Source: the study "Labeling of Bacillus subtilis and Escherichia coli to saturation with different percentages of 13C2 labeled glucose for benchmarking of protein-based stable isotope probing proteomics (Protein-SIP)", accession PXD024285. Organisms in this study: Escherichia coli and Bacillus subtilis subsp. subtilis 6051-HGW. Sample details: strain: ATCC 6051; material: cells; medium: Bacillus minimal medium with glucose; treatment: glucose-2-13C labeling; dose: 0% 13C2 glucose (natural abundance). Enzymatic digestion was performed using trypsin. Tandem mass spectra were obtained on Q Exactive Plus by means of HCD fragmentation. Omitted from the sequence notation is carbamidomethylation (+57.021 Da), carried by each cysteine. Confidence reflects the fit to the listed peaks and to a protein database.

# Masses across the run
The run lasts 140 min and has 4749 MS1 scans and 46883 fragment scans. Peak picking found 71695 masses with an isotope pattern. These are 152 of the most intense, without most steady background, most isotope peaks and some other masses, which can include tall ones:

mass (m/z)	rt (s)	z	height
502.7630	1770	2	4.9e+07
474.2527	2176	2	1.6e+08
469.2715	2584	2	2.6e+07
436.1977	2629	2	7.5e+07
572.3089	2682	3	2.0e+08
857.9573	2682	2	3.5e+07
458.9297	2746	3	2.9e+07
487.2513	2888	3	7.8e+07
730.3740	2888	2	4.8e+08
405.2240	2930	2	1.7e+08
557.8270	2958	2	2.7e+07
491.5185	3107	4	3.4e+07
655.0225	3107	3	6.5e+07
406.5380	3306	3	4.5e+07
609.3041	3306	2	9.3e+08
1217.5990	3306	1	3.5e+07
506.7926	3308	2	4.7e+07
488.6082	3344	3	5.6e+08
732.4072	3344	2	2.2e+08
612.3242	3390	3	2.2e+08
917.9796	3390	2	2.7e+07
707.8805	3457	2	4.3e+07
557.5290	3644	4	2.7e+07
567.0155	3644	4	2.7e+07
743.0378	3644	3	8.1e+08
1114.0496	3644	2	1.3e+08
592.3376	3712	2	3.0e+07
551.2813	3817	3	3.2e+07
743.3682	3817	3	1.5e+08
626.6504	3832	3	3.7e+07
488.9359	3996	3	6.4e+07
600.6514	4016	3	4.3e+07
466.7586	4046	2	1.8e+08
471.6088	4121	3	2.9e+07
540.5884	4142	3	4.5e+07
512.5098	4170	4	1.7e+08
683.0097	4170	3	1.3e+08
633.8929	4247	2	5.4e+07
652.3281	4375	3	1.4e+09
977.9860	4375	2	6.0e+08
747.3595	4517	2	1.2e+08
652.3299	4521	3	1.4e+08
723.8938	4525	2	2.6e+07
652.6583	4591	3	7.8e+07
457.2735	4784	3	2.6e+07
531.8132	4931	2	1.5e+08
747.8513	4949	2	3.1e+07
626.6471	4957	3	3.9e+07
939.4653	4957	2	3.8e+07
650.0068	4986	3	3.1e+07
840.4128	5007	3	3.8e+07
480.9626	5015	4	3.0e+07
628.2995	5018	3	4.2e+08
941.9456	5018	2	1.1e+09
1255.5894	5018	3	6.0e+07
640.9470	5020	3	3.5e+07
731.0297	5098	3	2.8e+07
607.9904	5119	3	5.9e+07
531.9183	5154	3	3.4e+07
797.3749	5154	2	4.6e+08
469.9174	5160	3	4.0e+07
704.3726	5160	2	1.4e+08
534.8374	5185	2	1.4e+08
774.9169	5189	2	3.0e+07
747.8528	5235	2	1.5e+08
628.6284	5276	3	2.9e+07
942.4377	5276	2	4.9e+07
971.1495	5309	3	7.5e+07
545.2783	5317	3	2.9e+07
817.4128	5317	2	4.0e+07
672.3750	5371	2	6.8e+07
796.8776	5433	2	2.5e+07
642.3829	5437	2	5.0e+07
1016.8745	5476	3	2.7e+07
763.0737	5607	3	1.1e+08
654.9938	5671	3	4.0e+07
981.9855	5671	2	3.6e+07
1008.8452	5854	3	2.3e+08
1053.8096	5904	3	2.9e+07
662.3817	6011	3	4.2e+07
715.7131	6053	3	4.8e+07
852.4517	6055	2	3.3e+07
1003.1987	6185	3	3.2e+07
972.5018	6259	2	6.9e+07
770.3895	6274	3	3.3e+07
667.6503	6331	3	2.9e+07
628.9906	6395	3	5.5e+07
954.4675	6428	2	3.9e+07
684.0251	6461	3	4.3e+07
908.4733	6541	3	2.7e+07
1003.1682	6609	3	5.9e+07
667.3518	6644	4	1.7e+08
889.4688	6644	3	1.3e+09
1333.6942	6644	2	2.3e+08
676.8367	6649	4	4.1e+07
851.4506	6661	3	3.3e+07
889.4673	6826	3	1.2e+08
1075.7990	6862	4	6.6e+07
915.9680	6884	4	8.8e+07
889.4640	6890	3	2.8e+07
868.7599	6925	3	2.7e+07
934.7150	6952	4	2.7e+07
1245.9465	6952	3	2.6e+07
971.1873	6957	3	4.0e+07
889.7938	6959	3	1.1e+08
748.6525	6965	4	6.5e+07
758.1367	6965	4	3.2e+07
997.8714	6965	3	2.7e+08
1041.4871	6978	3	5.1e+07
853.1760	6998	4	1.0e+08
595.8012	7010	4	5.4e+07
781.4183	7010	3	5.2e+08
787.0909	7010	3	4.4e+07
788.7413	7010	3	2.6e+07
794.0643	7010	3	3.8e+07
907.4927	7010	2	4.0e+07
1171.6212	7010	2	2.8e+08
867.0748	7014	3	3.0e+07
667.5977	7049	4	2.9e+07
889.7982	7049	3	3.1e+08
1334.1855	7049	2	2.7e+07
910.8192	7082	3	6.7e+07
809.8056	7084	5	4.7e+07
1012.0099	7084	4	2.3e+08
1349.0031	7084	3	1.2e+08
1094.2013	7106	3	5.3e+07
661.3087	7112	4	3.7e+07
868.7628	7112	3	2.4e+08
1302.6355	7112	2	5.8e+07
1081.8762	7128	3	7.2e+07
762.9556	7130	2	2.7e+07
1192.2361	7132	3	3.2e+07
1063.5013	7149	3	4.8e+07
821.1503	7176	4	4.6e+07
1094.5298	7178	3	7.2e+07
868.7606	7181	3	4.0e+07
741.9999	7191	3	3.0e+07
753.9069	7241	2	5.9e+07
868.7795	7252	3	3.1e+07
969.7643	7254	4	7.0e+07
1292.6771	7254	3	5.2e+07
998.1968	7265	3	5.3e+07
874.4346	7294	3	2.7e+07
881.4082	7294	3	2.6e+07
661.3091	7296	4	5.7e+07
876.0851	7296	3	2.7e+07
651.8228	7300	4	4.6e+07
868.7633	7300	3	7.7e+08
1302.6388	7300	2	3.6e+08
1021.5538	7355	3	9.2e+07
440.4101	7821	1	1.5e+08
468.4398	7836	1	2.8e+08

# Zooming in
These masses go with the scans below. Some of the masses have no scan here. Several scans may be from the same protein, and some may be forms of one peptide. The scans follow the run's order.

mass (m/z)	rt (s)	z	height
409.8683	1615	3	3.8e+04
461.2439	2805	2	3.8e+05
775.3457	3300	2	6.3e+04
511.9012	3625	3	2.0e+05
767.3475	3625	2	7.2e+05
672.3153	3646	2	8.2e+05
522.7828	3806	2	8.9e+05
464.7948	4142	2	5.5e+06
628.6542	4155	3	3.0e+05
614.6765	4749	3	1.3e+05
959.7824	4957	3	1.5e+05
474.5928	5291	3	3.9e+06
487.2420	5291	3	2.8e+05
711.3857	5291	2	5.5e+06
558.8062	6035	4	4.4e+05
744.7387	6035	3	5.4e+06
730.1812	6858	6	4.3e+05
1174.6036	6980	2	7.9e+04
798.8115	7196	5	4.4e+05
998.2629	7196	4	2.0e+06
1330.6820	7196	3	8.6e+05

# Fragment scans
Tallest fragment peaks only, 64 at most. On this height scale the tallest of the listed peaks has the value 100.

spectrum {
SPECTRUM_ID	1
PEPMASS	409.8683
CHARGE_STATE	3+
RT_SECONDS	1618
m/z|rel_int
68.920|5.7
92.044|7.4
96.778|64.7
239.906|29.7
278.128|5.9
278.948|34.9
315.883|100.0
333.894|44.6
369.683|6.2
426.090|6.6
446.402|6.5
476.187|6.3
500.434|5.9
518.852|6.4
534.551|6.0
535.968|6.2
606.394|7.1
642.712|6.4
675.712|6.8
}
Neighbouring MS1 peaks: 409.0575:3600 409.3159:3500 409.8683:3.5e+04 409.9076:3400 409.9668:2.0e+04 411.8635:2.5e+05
Sequence: DVPNEYSIYK
Confidence: possible
Source protein: D-alanyl-D-alanine carboxypeptidase DacA (dacA, P0AEB4, Escherichia coli), if the peptide is right
Peak identities: no ion series assigned

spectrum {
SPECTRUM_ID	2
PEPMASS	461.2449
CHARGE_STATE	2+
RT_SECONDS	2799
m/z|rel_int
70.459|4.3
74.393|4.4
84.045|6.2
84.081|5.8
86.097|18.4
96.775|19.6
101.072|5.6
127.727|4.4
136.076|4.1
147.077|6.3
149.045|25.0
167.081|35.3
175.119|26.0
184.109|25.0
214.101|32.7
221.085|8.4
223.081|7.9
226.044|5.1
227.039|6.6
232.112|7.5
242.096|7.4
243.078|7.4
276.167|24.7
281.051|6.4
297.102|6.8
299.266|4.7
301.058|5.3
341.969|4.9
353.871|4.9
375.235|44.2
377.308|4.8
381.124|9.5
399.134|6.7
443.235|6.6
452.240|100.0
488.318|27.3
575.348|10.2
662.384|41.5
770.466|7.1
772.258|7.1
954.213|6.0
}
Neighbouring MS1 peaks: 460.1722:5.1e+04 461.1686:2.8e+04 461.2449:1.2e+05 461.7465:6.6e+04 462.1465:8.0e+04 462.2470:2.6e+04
Sequence: QMSSLVTR
Confidence: confident
Source protein: Dihydrolipoyl dehydrogenase (pdhD, P21880)
Peak identities:
prec-H2O++ 452.24
y3 375.24
y6 662.38
y4 488.32
y1 175.12
y2 276.17
imm L/I 86.10
y5 575.35
a2 232.11
b2-NH3 243.08
b2-H2O 242.10
imm Q-NH3 84.05
a1 101.07

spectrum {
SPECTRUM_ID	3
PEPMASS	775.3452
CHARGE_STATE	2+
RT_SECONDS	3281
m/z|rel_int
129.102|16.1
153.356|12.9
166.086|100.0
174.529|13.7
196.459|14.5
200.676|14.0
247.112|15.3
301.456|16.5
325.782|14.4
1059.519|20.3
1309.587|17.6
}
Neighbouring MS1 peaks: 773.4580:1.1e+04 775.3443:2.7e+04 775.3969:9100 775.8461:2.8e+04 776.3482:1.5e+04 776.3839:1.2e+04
Sequence: VM[Oxidation]DENSAQTYTFK
Confidence: possible
Source protein: Dihydrolipoyl dehydrogenase (pdhD, P21880), if the peptide is right
Peak identities:
y9 1059.52
y1-H2O 129.10
b2 247.11

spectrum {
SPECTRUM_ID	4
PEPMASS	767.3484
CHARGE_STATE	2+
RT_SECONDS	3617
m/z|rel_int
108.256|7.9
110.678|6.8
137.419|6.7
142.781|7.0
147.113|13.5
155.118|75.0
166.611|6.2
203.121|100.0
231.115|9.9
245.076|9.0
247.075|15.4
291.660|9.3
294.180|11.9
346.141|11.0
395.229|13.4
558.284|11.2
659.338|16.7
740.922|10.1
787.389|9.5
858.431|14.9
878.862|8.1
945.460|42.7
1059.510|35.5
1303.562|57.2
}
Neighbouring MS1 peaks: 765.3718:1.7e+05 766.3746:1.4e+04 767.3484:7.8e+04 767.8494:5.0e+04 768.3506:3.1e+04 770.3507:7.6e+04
Sequence: VMDENSAQTYTFK
Confidence: confident
Source protein: Dihydrolipoyl dehydrogenase (pdhD, P21880)
Peak identities:
a2 203.12
y11 1303.56
y8 945.46
y9 1059.51
y5 659.34
internal-MD 247.08
y7 858.43
y1 147.11
y3 395.23
y2 294.18
y4 558.28
b3 346.14
b2 231.12
y6 787.39
internal-DE 245.08

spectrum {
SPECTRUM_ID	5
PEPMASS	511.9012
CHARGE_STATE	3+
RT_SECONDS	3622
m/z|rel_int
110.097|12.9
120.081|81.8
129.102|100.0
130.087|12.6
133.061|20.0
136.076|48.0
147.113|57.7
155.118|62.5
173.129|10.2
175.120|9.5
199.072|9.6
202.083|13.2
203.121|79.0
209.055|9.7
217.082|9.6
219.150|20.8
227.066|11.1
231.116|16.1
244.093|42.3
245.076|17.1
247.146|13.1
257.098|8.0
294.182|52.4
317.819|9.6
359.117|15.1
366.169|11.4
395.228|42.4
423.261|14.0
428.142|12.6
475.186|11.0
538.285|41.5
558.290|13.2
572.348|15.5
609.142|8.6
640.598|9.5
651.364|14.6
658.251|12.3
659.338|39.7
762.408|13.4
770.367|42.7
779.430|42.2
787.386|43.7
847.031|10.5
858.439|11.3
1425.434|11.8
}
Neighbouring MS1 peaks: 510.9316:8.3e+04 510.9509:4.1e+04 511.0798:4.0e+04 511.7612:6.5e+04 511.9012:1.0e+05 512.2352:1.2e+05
The same neutral mass as scan 4, in a different charge state and at about the same time. The peaks in common include that scan's b2, y1, y2, y3, y4, y5 and y7.
Sequence: VMDENSAQTYTFK
Confidence: confident
Source protein: Dihydrolipoyl dehydrogenase (pdhD, P21880)
Peak identities:
y1-H2O 129.10
imm F 120.08
a2 203.12
y1 147.11
y2 294.18
imm Y 136.08
y6-NH3 770.37
y3 395.23
internal-EN 244.09
y5 659.34
internal-DE 245.08
b2 231.12
internal-DEN 359.12
internal-NS 202.08
y4 558.29
y1-NH3 130.09
b6-H2O 658.25
y7 858.44
internal-DE-H2O 227.07
b4 475.19
internal-DE-CO 217.08

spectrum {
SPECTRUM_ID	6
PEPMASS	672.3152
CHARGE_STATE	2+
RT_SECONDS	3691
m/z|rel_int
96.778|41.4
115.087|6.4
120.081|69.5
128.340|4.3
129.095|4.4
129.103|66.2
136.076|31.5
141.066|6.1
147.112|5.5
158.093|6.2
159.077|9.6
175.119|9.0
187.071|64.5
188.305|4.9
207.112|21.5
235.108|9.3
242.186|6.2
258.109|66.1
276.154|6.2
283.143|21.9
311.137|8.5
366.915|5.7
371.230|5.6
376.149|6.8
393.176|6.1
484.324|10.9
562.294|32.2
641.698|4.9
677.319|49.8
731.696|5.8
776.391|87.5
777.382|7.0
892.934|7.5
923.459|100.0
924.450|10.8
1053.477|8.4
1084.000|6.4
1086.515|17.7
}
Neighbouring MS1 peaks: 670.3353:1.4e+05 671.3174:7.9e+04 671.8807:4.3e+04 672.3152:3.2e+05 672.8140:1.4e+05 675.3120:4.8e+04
Sequence: GEAYFVDSNSVR
Confidence: confident
Source protein: Dihydrolipoyl dehydrogenase (pdhD, P21880)
Peak identities:
y8 923.46
y7 776.39
imm F 120.08
b3 258.11
b2 187.07
y6 677.32
y5 562.29
imm Y 136.08
internal-YF-CO 283.14
internal-AY-CO 207.11
y9 1086.52
a2 159.08
internal-AY 235.11
y1 175.12
internal-YF 311.14
y1-NH3 158.09

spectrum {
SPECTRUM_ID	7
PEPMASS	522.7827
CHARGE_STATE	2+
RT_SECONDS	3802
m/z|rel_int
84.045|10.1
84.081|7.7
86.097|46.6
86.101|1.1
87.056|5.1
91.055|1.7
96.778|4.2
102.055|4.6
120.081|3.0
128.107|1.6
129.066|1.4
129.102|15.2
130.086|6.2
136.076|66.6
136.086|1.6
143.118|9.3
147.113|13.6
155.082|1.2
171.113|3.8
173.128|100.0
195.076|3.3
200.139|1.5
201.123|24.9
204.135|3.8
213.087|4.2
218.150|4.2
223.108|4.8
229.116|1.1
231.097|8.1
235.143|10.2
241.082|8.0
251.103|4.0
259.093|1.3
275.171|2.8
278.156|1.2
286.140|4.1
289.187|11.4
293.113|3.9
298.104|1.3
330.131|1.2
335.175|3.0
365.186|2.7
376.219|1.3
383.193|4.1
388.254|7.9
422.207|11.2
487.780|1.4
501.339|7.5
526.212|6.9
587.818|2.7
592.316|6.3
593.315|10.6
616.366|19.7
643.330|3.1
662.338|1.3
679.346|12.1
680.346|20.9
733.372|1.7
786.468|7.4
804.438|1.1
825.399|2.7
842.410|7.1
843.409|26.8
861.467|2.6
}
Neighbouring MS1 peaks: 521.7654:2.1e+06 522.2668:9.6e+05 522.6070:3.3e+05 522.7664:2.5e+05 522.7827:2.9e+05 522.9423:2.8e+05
Sequence: EEGLDIVAAK
Confidence: confident
Source protein: Dihydrolipoyl dehydrogenase (pdhD, P21880)
Peak identities:
imm L/I 86.10
y2-NH3 201.12
y6 616.37
y1-H2O 129.10
y1 147.11
y3 289.19
imm E-H2O 84.05
a2 231.10
b2-H2O 241.08
y4 388.25
imm K-NH3 84.08
y5 501.34
y8 786.47
b5-H2O 526.21
y1-NH3 130.09
a1 102.06
y2 218.15
internal-GLD 286.14
y2-H2O 200.14
b2 259.09
b3-H2O 298.10
Probably mixed in: SLYSGISGMK, 2+, precursor 521.77. Ions: y3 335.18, y4 422.21, y6 592.32, y7 679.35, y8 842.41

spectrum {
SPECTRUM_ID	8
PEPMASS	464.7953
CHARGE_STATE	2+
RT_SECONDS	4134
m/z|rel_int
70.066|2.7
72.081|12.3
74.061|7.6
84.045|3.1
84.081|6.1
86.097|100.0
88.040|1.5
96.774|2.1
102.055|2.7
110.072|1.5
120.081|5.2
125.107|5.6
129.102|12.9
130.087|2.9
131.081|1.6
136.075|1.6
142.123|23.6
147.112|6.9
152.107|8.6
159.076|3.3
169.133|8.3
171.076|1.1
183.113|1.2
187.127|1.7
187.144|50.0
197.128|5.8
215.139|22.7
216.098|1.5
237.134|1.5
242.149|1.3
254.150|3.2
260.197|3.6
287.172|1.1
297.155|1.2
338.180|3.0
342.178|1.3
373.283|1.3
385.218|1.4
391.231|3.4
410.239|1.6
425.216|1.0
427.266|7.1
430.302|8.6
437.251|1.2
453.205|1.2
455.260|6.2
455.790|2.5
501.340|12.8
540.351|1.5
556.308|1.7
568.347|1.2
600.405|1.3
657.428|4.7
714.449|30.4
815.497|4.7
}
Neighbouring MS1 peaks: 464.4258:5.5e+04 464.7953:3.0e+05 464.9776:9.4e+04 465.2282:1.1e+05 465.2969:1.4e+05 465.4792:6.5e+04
Sequence: LTGGVAGLLK
Confidence: confident
Source protein: Dihydrolipoyl dehydrogenase (pdhD, P21880)
Peak identities:
imm L/I 86.10
a2 187.14
y8 714.45
b2 215.14
y1-H2O 129.10
y5 501.34
imm V 72.08
y4 430.30
imm T 74.06
y1 147.11
imm K-NH3 84.08
b2-H2O 197.13
y7 657.43
y9 815.50
y2 260.20
internal-TG 159.08
b3-H2O 254.15
y1-NH3 130.09
prec-H2O++ 455.79
b7 556.31
internal-TG-CO 131.08
b5-H2O 410.24
internal-TGG 216.10
y3 373.28
internal-AGL 242.15
y6 600.41

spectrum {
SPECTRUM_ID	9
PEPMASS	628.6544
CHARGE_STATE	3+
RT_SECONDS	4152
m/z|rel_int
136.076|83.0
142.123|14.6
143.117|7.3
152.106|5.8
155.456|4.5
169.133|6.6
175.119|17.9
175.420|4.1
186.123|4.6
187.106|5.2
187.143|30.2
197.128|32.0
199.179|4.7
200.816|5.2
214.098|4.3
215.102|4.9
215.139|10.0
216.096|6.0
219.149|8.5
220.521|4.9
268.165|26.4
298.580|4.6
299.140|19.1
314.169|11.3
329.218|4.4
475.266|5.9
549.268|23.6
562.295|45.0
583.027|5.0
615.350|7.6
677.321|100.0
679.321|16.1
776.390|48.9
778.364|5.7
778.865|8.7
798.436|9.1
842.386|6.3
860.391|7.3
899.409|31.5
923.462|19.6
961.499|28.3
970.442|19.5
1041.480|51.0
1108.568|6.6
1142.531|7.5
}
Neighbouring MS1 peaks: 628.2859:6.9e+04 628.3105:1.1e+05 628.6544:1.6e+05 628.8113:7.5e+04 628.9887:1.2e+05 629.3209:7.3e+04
Against scan 6, this peptide measures about 540.33 Da heavier. The peaks in common include that scan's y1, y5, y6, y7 and y8. Shifted by that mass: scan 6's b3 to 798.44 (b8 here).
Sequence: VDVVKGEAYFVDSNSVR
Confidence: confident
Source protein: Dihydrolipoyl dehydrogenase (pdhD, P21880)
Peak identities:
y6 677.32
imm Y 136.08
y7 776.39
y5 562.30
b9 961.50
y8 923.46
y1 175.12
b3 314.17
b8 798.44
b10 1108.57
y4 475.27
a2 187.11
b2 215.10
internal-KG 186.12

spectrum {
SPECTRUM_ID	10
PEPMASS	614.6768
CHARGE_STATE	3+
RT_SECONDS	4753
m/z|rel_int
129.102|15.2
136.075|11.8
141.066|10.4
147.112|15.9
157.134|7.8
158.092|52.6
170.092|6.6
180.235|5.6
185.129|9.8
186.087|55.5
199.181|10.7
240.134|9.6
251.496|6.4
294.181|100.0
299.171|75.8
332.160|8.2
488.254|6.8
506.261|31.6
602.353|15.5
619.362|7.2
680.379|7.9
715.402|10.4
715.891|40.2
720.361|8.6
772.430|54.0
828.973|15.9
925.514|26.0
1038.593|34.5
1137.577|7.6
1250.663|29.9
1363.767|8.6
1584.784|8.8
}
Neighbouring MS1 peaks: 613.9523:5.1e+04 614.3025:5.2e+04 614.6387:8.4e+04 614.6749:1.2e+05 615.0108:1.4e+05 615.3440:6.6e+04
Sequence: NAIIATGSRPIELPN[Deamidated]FK
Confidence: probable
Source protein: Dihydrolipoyl dehydrogenase (pdhD, P21880)
Peak identities:
y2 294.18
b3 299.17
b2 186.09
y14++ 772.43
a2 158.09
y13++ 715.89
y4 506.26
y1 147.11
y15++ 828.97
y1-H2O 129.10
internal-AI 185.13
y12++ 680.38
internal-AI-CO 157.13
y4-H2O 488.25

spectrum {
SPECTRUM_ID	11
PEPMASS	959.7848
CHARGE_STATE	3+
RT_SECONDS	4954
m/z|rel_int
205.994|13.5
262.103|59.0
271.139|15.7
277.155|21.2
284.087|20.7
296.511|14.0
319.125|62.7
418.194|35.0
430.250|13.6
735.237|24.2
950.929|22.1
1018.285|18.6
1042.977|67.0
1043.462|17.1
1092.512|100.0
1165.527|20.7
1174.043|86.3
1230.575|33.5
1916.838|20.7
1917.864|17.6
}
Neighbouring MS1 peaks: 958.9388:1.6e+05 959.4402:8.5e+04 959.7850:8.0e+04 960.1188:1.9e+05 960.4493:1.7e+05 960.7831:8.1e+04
Sequence: KIEHTNSLSTACELCGDPAVYIVGNE
Confidence: probable
Source protein: Uncharacterized protein YyzF (yyzF, C0H3T9)
Peak identities:
b20++ 1092.51
b21++ 1174.04
b19++ 1042.98
y3 319.13
y2 262.10
y4 418.19
b22++ 1230.58
internal-YI 277.16
b21-NH3++ 1165.53
b17 1916.84
internal-VGN 271.14

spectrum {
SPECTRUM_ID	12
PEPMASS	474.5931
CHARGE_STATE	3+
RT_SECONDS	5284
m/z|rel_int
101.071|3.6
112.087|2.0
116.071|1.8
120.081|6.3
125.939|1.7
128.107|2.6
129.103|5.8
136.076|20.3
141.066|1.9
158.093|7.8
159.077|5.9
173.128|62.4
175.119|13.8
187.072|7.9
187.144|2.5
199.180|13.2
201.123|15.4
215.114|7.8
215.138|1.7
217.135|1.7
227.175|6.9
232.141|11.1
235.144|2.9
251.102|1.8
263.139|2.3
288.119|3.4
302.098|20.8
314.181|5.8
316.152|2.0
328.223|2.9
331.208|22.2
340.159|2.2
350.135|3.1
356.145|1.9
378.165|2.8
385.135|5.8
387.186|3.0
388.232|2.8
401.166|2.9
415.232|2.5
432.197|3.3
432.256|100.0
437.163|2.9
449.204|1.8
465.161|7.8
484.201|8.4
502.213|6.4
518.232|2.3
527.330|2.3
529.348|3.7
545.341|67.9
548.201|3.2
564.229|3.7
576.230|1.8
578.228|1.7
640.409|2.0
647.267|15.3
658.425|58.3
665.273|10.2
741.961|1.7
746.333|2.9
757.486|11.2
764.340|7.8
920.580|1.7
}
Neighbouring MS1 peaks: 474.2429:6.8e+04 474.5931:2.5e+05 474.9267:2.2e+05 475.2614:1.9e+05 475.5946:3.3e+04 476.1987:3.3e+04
Sequence: TVDADYVLITVGR
Confidence: confident
Source protein: Dihydrolipoyl dehydrogenase (pdhD, P21880)
Peak identities:
y4 432.26
y5 545.34
a2 173.13
y6 658.43
y3 331.21
internal-DAD 302.10
imm Y 136.08
b2 201.12
b6-H2O 647.27
y1 175.12
internal-LI-CO 199.18
y7 757.49
y2 232.14
b6 665.27
b5-H2O 484.20
internal-DA 187.07
y2-NH3 215.11
b7 764.34
y1-NH3 158.09
internal-DADY 465.16
internal-LI 227.18
b5 502.21
internal-DA-CO 159.08
y3-NH3 314.18
internal-ADY 350.14
b4 387.19
internal-VDAD 401.17
b7-H2O 746.33
internal-LIT 328.22
internal-YV-CO 235.14
internal-DYV 378.17
internal-IT-CO 187.14
y4-NH3 415.23
internal-YV 263.14
y5-H2O 527.33
imm R-NH3 112.09
y6-H2O 640.41
b3 316.15
internal-ADYV 449.20
internal-IT 215.14

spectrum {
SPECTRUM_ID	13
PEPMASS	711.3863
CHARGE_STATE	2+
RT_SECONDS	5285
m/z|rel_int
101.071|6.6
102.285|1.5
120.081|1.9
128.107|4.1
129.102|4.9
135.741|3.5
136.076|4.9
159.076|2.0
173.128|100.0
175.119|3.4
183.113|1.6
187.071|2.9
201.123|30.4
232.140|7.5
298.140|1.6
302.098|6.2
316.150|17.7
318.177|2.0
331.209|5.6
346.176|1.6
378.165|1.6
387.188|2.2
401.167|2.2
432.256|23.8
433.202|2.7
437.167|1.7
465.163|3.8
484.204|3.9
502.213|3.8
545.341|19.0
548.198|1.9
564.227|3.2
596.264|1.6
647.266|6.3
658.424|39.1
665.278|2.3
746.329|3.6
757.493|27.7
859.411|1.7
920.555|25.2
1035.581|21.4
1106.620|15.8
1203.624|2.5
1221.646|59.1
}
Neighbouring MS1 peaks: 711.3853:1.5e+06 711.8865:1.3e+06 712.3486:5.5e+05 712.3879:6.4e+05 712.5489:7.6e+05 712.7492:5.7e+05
Same neutral mass as scan 12, in a different charge state and at about the same time. Recurring here: that scan's b6, y1, y2, y3, y4, y5, y6 and y7.
Sequence: TVDADYVLITVGR
Confidence: confident
Source protein: Dihydrolipoyl dehydrogenase (pdhD, P21880)
Peak identities:
a2 173.13
y11 1221.65
y6 658.42
b2 201.12
y7 757.49
y8 920.56
y4 432.26
y9 1035.58
y5 545.34
b3 316.15
y10 1106.62
y2 232.14
b6-H2O 647.27
internal-DAD 302.10
y3 331.21
imm Y 136.08
b5-H2O 484.20
internal-DADY 465.16
b5 502.21
b7-H2O 746.33
y1 175.12
internal-DA 187.07
b6 665.28
b4 387.19
internal-VDAD 401.17
internal-DA-CO 159.08
b8-H2O 859.41
b2-H2O 183.11
internal-DYV 378.17
b3-H2O 298.14

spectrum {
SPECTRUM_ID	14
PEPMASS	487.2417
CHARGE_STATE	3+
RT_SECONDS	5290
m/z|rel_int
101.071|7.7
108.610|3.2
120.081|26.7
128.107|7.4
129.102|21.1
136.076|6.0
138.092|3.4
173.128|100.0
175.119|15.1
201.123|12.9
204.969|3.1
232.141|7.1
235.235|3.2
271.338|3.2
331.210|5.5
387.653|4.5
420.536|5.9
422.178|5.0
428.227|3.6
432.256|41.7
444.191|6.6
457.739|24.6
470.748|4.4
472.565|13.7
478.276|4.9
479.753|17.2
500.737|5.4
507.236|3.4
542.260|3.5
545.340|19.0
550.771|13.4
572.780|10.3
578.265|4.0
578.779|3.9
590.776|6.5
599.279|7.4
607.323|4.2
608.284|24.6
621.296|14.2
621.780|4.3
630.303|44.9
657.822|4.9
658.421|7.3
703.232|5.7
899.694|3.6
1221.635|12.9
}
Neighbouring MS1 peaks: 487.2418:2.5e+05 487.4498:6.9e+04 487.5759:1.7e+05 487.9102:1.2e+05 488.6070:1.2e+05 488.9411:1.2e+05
Relative to scan 13, this peptide measures about 37.95 Da heavier. Recurring here: that scan's b2, y1, y2, y3, y4, y5 and y6. Shifted by that mass: that scan's b6 to 703.23.
Sequence: TVDADYVLITVGR with a calcium ion in place of two protons (+37.947 Da); the site is not settled
Confidence: probable
Source protein: Dihydrolipoyl dehydrogenase (pdhD, P21880)
Peak identities:
a2 173.13
y11++ 630.30
y4 432.26
y5 545.34
y1 175.12
y11-H2O++ 621.30
b2 201.12
y10++ 572.78
y6 658.42
y2 232.14
imm Y 136.08
y11+++ 420.54
b6 703.23
y3 331.21
y11-NH3++ 621.78

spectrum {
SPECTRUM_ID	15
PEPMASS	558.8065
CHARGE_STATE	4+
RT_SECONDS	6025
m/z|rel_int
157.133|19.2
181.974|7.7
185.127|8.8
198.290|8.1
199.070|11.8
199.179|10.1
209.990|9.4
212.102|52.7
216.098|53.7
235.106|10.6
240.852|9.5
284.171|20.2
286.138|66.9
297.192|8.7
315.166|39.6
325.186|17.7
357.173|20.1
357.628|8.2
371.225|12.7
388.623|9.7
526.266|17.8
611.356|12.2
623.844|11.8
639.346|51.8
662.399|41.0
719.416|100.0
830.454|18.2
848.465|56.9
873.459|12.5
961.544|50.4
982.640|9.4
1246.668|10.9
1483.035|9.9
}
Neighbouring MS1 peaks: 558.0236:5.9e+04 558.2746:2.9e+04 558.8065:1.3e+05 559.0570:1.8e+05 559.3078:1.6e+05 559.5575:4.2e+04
Sequence: TNVPNIYAIGDIIEGPPLAHK
Confidence: confident
Source protein: Dihydrolipoyl dehydrogenase (pdhD, P21880)
Peak identities:
y7 719.42
internal-IGD 286.14
y8 848.47
b2 216.10
internal-PN 212.10
b6 639.35
y9 961.54
y6 662.40
b3 315.17
y2 284.17
internal-AI-CO 157.13
y8-H2O 830.45
b5 526.27
internal-PNI 325.19
b8 873.46
a6 611.36
b2-NH3 199.07
y12++ 623.84
y12 1246.67
internal-YA 235.11
internal-AI 185.13

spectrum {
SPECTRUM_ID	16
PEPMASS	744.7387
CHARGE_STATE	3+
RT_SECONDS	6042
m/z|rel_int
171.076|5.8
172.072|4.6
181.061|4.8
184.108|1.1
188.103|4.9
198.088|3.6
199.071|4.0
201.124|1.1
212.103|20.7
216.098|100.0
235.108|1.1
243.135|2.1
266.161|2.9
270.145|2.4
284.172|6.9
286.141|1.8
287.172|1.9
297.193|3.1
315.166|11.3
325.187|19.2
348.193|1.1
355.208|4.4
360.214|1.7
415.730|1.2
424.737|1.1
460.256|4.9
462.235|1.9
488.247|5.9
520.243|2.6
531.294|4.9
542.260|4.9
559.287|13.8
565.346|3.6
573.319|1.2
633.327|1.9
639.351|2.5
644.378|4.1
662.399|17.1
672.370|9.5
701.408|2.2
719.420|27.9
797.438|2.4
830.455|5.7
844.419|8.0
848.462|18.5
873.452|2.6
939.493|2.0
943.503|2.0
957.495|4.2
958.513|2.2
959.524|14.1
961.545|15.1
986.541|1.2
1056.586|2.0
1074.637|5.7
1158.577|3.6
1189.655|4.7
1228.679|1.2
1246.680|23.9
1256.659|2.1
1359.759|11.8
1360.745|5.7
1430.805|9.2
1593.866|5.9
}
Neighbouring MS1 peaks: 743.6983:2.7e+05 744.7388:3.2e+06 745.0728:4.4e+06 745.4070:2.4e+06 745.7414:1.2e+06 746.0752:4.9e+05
Same neutral mass as scan 15, at another charge and at about the same time. Shared peaks include scan 15's b6, b8, y2, y6, y7, y8, y9 and y12.
Sequence: TNVPNIYAIGDIIEGPPLAHK
Confidence: confident
Source protein: Dihydrolipoyl dehydrogenase (pdhD, P21880)
Peak identities:
b2 216.10
y7 719.42
y12 1246.68
internal-PN 212.10
internal-PNI 325.19
y8 848.46
y6 662.40
y9 961.55
y18++ 959.52
internal-PNIYA 559.29
y13 1359.76
b3 315.17
internal-PNIYAI 672.37
y14 1430.81
y2 284.17
internal-PNIY 488.25
y15 1593.87
y8-H2O 830.46
y10 1074.64
a2 188.10
y11 1189.66
y3 355.21
b2-NH3 199.07
y5 565.35
b2-H2O 198.09
b11 1158.58
y2-H2O 266.16
b8 873.45
b6 639.35
y15++ 797.44
internal-IE 243.14
a3 287.17
internal-NIYA 462.24
internal-IGD 286.14
y7++ 360.21
y12-H2O 1228.68
b9 986.54
y8-H2O++ 415.73
y8++ 424.74
internal-IYA 348.19
internal-PN-CO 184.11
internal-YA 235.11

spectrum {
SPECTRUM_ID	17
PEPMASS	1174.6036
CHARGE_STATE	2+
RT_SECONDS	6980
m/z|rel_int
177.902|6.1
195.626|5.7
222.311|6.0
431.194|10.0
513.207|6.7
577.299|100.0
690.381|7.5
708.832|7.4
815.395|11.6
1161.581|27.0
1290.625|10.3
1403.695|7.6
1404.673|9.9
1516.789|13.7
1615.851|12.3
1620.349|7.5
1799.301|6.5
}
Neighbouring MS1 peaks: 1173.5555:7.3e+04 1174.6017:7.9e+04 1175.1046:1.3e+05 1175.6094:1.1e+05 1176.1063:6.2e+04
Sequence: ANFGTELVILEGGDEILPGFEK
Confidence: probable
Source protein: Dihydrolipoyl dehydrogenase (pdhD, P21880)
Peak identities:
y5 577.30
y11 1161.58
y14 1516.79
y15 1615.85
b8-NH3 815.40
y12 1290.63
internal-PGFE 431.19
y13 1403.70
y6 690.38

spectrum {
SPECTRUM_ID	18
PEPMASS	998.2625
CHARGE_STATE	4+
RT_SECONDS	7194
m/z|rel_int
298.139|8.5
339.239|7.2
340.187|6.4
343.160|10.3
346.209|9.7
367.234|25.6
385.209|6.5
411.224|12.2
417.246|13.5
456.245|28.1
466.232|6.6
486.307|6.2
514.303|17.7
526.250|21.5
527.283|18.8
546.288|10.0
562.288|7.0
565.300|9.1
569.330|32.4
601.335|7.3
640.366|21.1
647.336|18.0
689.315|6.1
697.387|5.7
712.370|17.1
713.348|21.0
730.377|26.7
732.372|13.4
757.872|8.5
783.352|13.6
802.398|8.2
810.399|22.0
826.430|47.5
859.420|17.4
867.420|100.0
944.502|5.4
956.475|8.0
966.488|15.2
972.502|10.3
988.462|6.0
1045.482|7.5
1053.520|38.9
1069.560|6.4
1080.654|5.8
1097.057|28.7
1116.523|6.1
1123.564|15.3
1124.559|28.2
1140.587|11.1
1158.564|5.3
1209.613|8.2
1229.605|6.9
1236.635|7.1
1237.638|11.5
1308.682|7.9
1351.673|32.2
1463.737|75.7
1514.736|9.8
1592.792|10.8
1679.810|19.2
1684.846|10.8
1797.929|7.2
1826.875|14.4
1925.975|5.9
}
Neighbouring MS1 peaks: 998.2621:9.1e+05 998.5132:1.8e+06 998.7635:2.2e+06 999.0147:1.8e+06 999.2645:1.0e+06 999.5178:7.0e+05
Sequence: IAAEAIAGEPAEIDYLGIPAVVFSEPELASVGYTEAQAK
Confidence: confident
Source protein: Dihydrolipoyl dehydrogenase (pdhD, P21880)
Peak identities:
y8 867.42
y14 1463.74
b9 826.43
y10 1053.52
b6 569.33
b14 1351.67
y21++ 1097.06
y11 1124.56
b5 456.25
internal-PAVV 367.23
y7 810.40
internal-PAEID 526.25
b7 640.37
y16 1679.81
y6 647.34
internal-PAVVF 514.30
b12 1123.56
y9 966.49
y17 1826.88
y4 417.25
y14++ 732.37
internal-PAEI 411.22
y12 1237.64
b17 1684.85
y15 1592.79
internal-AAEA 343.16
y5 546.29
b15 1514.74
y3 346.21
internal-EPA 298.14
internal-PAVVFS 601.34
b18 1797.93
b4 385.21
internal-PEL 340.19
internal-PAEIDY 689.32
b8 697.39

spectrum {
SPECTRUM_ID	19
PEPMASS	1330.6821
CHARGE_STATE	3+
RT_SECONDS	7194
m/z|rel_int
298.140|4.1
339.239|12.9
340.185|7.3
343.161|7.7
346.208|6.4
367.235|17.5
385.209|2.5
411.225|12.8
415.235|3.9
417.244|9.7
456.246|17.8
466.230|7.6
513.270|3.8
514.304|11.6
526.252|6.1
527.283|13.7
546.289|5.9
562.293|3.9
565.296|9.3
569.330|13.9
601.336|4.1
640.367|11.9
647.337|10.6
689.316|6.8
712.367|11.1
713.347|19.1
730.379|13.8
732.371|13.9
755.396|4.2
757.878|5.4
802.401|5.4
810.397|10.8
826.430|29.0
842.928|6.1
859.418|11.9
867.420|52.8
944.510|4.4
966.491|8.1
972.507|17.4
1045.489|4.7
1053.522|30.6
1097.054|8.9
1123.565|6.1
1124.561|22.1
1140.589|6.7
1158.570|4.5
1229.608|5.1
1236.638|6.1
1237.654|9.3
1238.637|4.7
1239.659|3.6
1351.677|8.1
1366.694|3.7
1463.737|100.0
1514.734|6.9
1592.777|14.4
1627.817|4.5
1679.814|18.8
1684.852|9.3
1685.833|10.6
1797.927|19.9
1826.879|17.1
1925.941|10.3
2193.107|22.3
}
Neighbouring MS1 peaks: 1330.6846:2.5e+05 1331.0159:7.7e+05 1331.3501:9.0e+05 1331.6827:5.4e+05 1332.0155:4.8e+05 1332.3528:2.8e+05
The same neutral mass as scan 18, in a different charge state and at about the same time. The peaks in common include scan 18's y11, y12, y14, y14++, y15, y16, y17 and y21++.
Sequence: IAAEAIAGEPAEIDYLGIPAVVFSEPELASVGYTEAQAK
Confidence: confident
Source protein: Dihydrolipoyl dehydrogenase (pdhD, P21880)
Peak identities:
y14 1463.74
y8 867.42
y10 1053.52
b9 826.43
y21 2193.11
y11 1124.56
b18 1797.93
y16 1679.81
b5 456.25
internal-PAVV 367.24
y17 1826.88
y15 1592.78
b6 569.33
y14++ 732.37
internal-PAEI 411.23
b7 640.37
internal-PAVVF 514.30
y7 810.40
y6 647.34
y18 1925.94
y4 417.24
y12 1237.65
b17 1684.85
y21++ 1097.05
y9 966.49
b14 1351.68
internal-AAEA 343.16
internal-PEL 340.19
b15 1514.73
internal-PAEIDY 689.32
y3 346.21
b12 1123.57
b13 1236.64
internal-PAEID 526.25
y5 546.29
b16 1627.82
internal-PAVVFS 601.34
internal-EPA 298.14
y13 1366.69
b4 385.21

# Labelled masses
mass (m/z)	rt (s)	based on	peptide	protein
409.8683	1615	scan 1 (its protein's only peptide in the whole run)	DVPNEYSIYK (uncertain)	dacA, if the peptide is right (rests on one peptide)
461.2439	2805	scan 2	QMSSLVTR	pdhD
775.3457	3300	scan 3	VM[Oxidation]DENSAQTYTFK (uncertain)	pdhD, if the peptide is right
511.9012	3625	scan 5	VMDENSAQTYTFK	pdhD
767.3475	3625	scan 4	VMDENSAQTYTFK	pdhD
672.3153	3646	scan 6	GEAYFVDSNSVR	pdhD
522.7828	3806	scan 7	EEGLDIVAAK	pdhD
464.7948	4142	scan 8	LTGGVAGLLK	pdhD
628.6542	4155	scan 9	VDVVKGEAYFVDSNSVR	pdhD
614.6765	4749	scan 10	NAIIATGSRPIELPN[Deamidated]FK	pdhD
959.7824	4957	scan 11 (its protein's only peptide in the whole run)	KIEHTNSLSTACELCGDPAVYIVGNE	yyzF (rests on one peptide)
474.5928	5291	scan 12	TVDADYVLITVGR	pdhD
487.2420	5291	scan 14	TVDADYVLITVGR + a calcium ion in place of two protons (+37.947 Da) (site open)	pdhD
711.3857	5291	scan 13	TVDADYVLITVGR	pdhD
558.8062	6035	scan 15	TNVPNIYAIGDIIEGPPLAHK	pdhD
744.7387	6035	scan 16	TNVPNIYAIGDIIEGPPLAHK	pdhD
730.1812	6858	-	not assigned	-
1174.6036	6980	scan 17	ANFGTELVILEGGDEILPGFEK	pdhD
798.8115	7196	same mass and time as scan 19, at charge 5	IAAEAIAGEPAEIDYLGIPAVVFSEPELASVGYTEAQAK	pdhD
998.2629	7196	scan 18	IAAEAIAGEPAEIDYLGIPAVVFSEPELASVGYTEAQAK	pdhD
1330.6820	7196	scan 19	IAAEAIAGEPAEIDYLGIPAVVFSEPELASVGYTEAQAK	pdhD

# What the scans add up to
- Scans 2, 4, 5, 6, 7, 8, 9, 10, 12, 13, 14, 15, 16, 17, 18 and 19: 11 peptides of Dihydrolipoyl dehydrogenase (pdhD, P21880). These scans cover residues 99-108, 112-158, 196-225, 263-275, 305-325 and 332-380 of its 470 residues. Scan 3 may belong here too.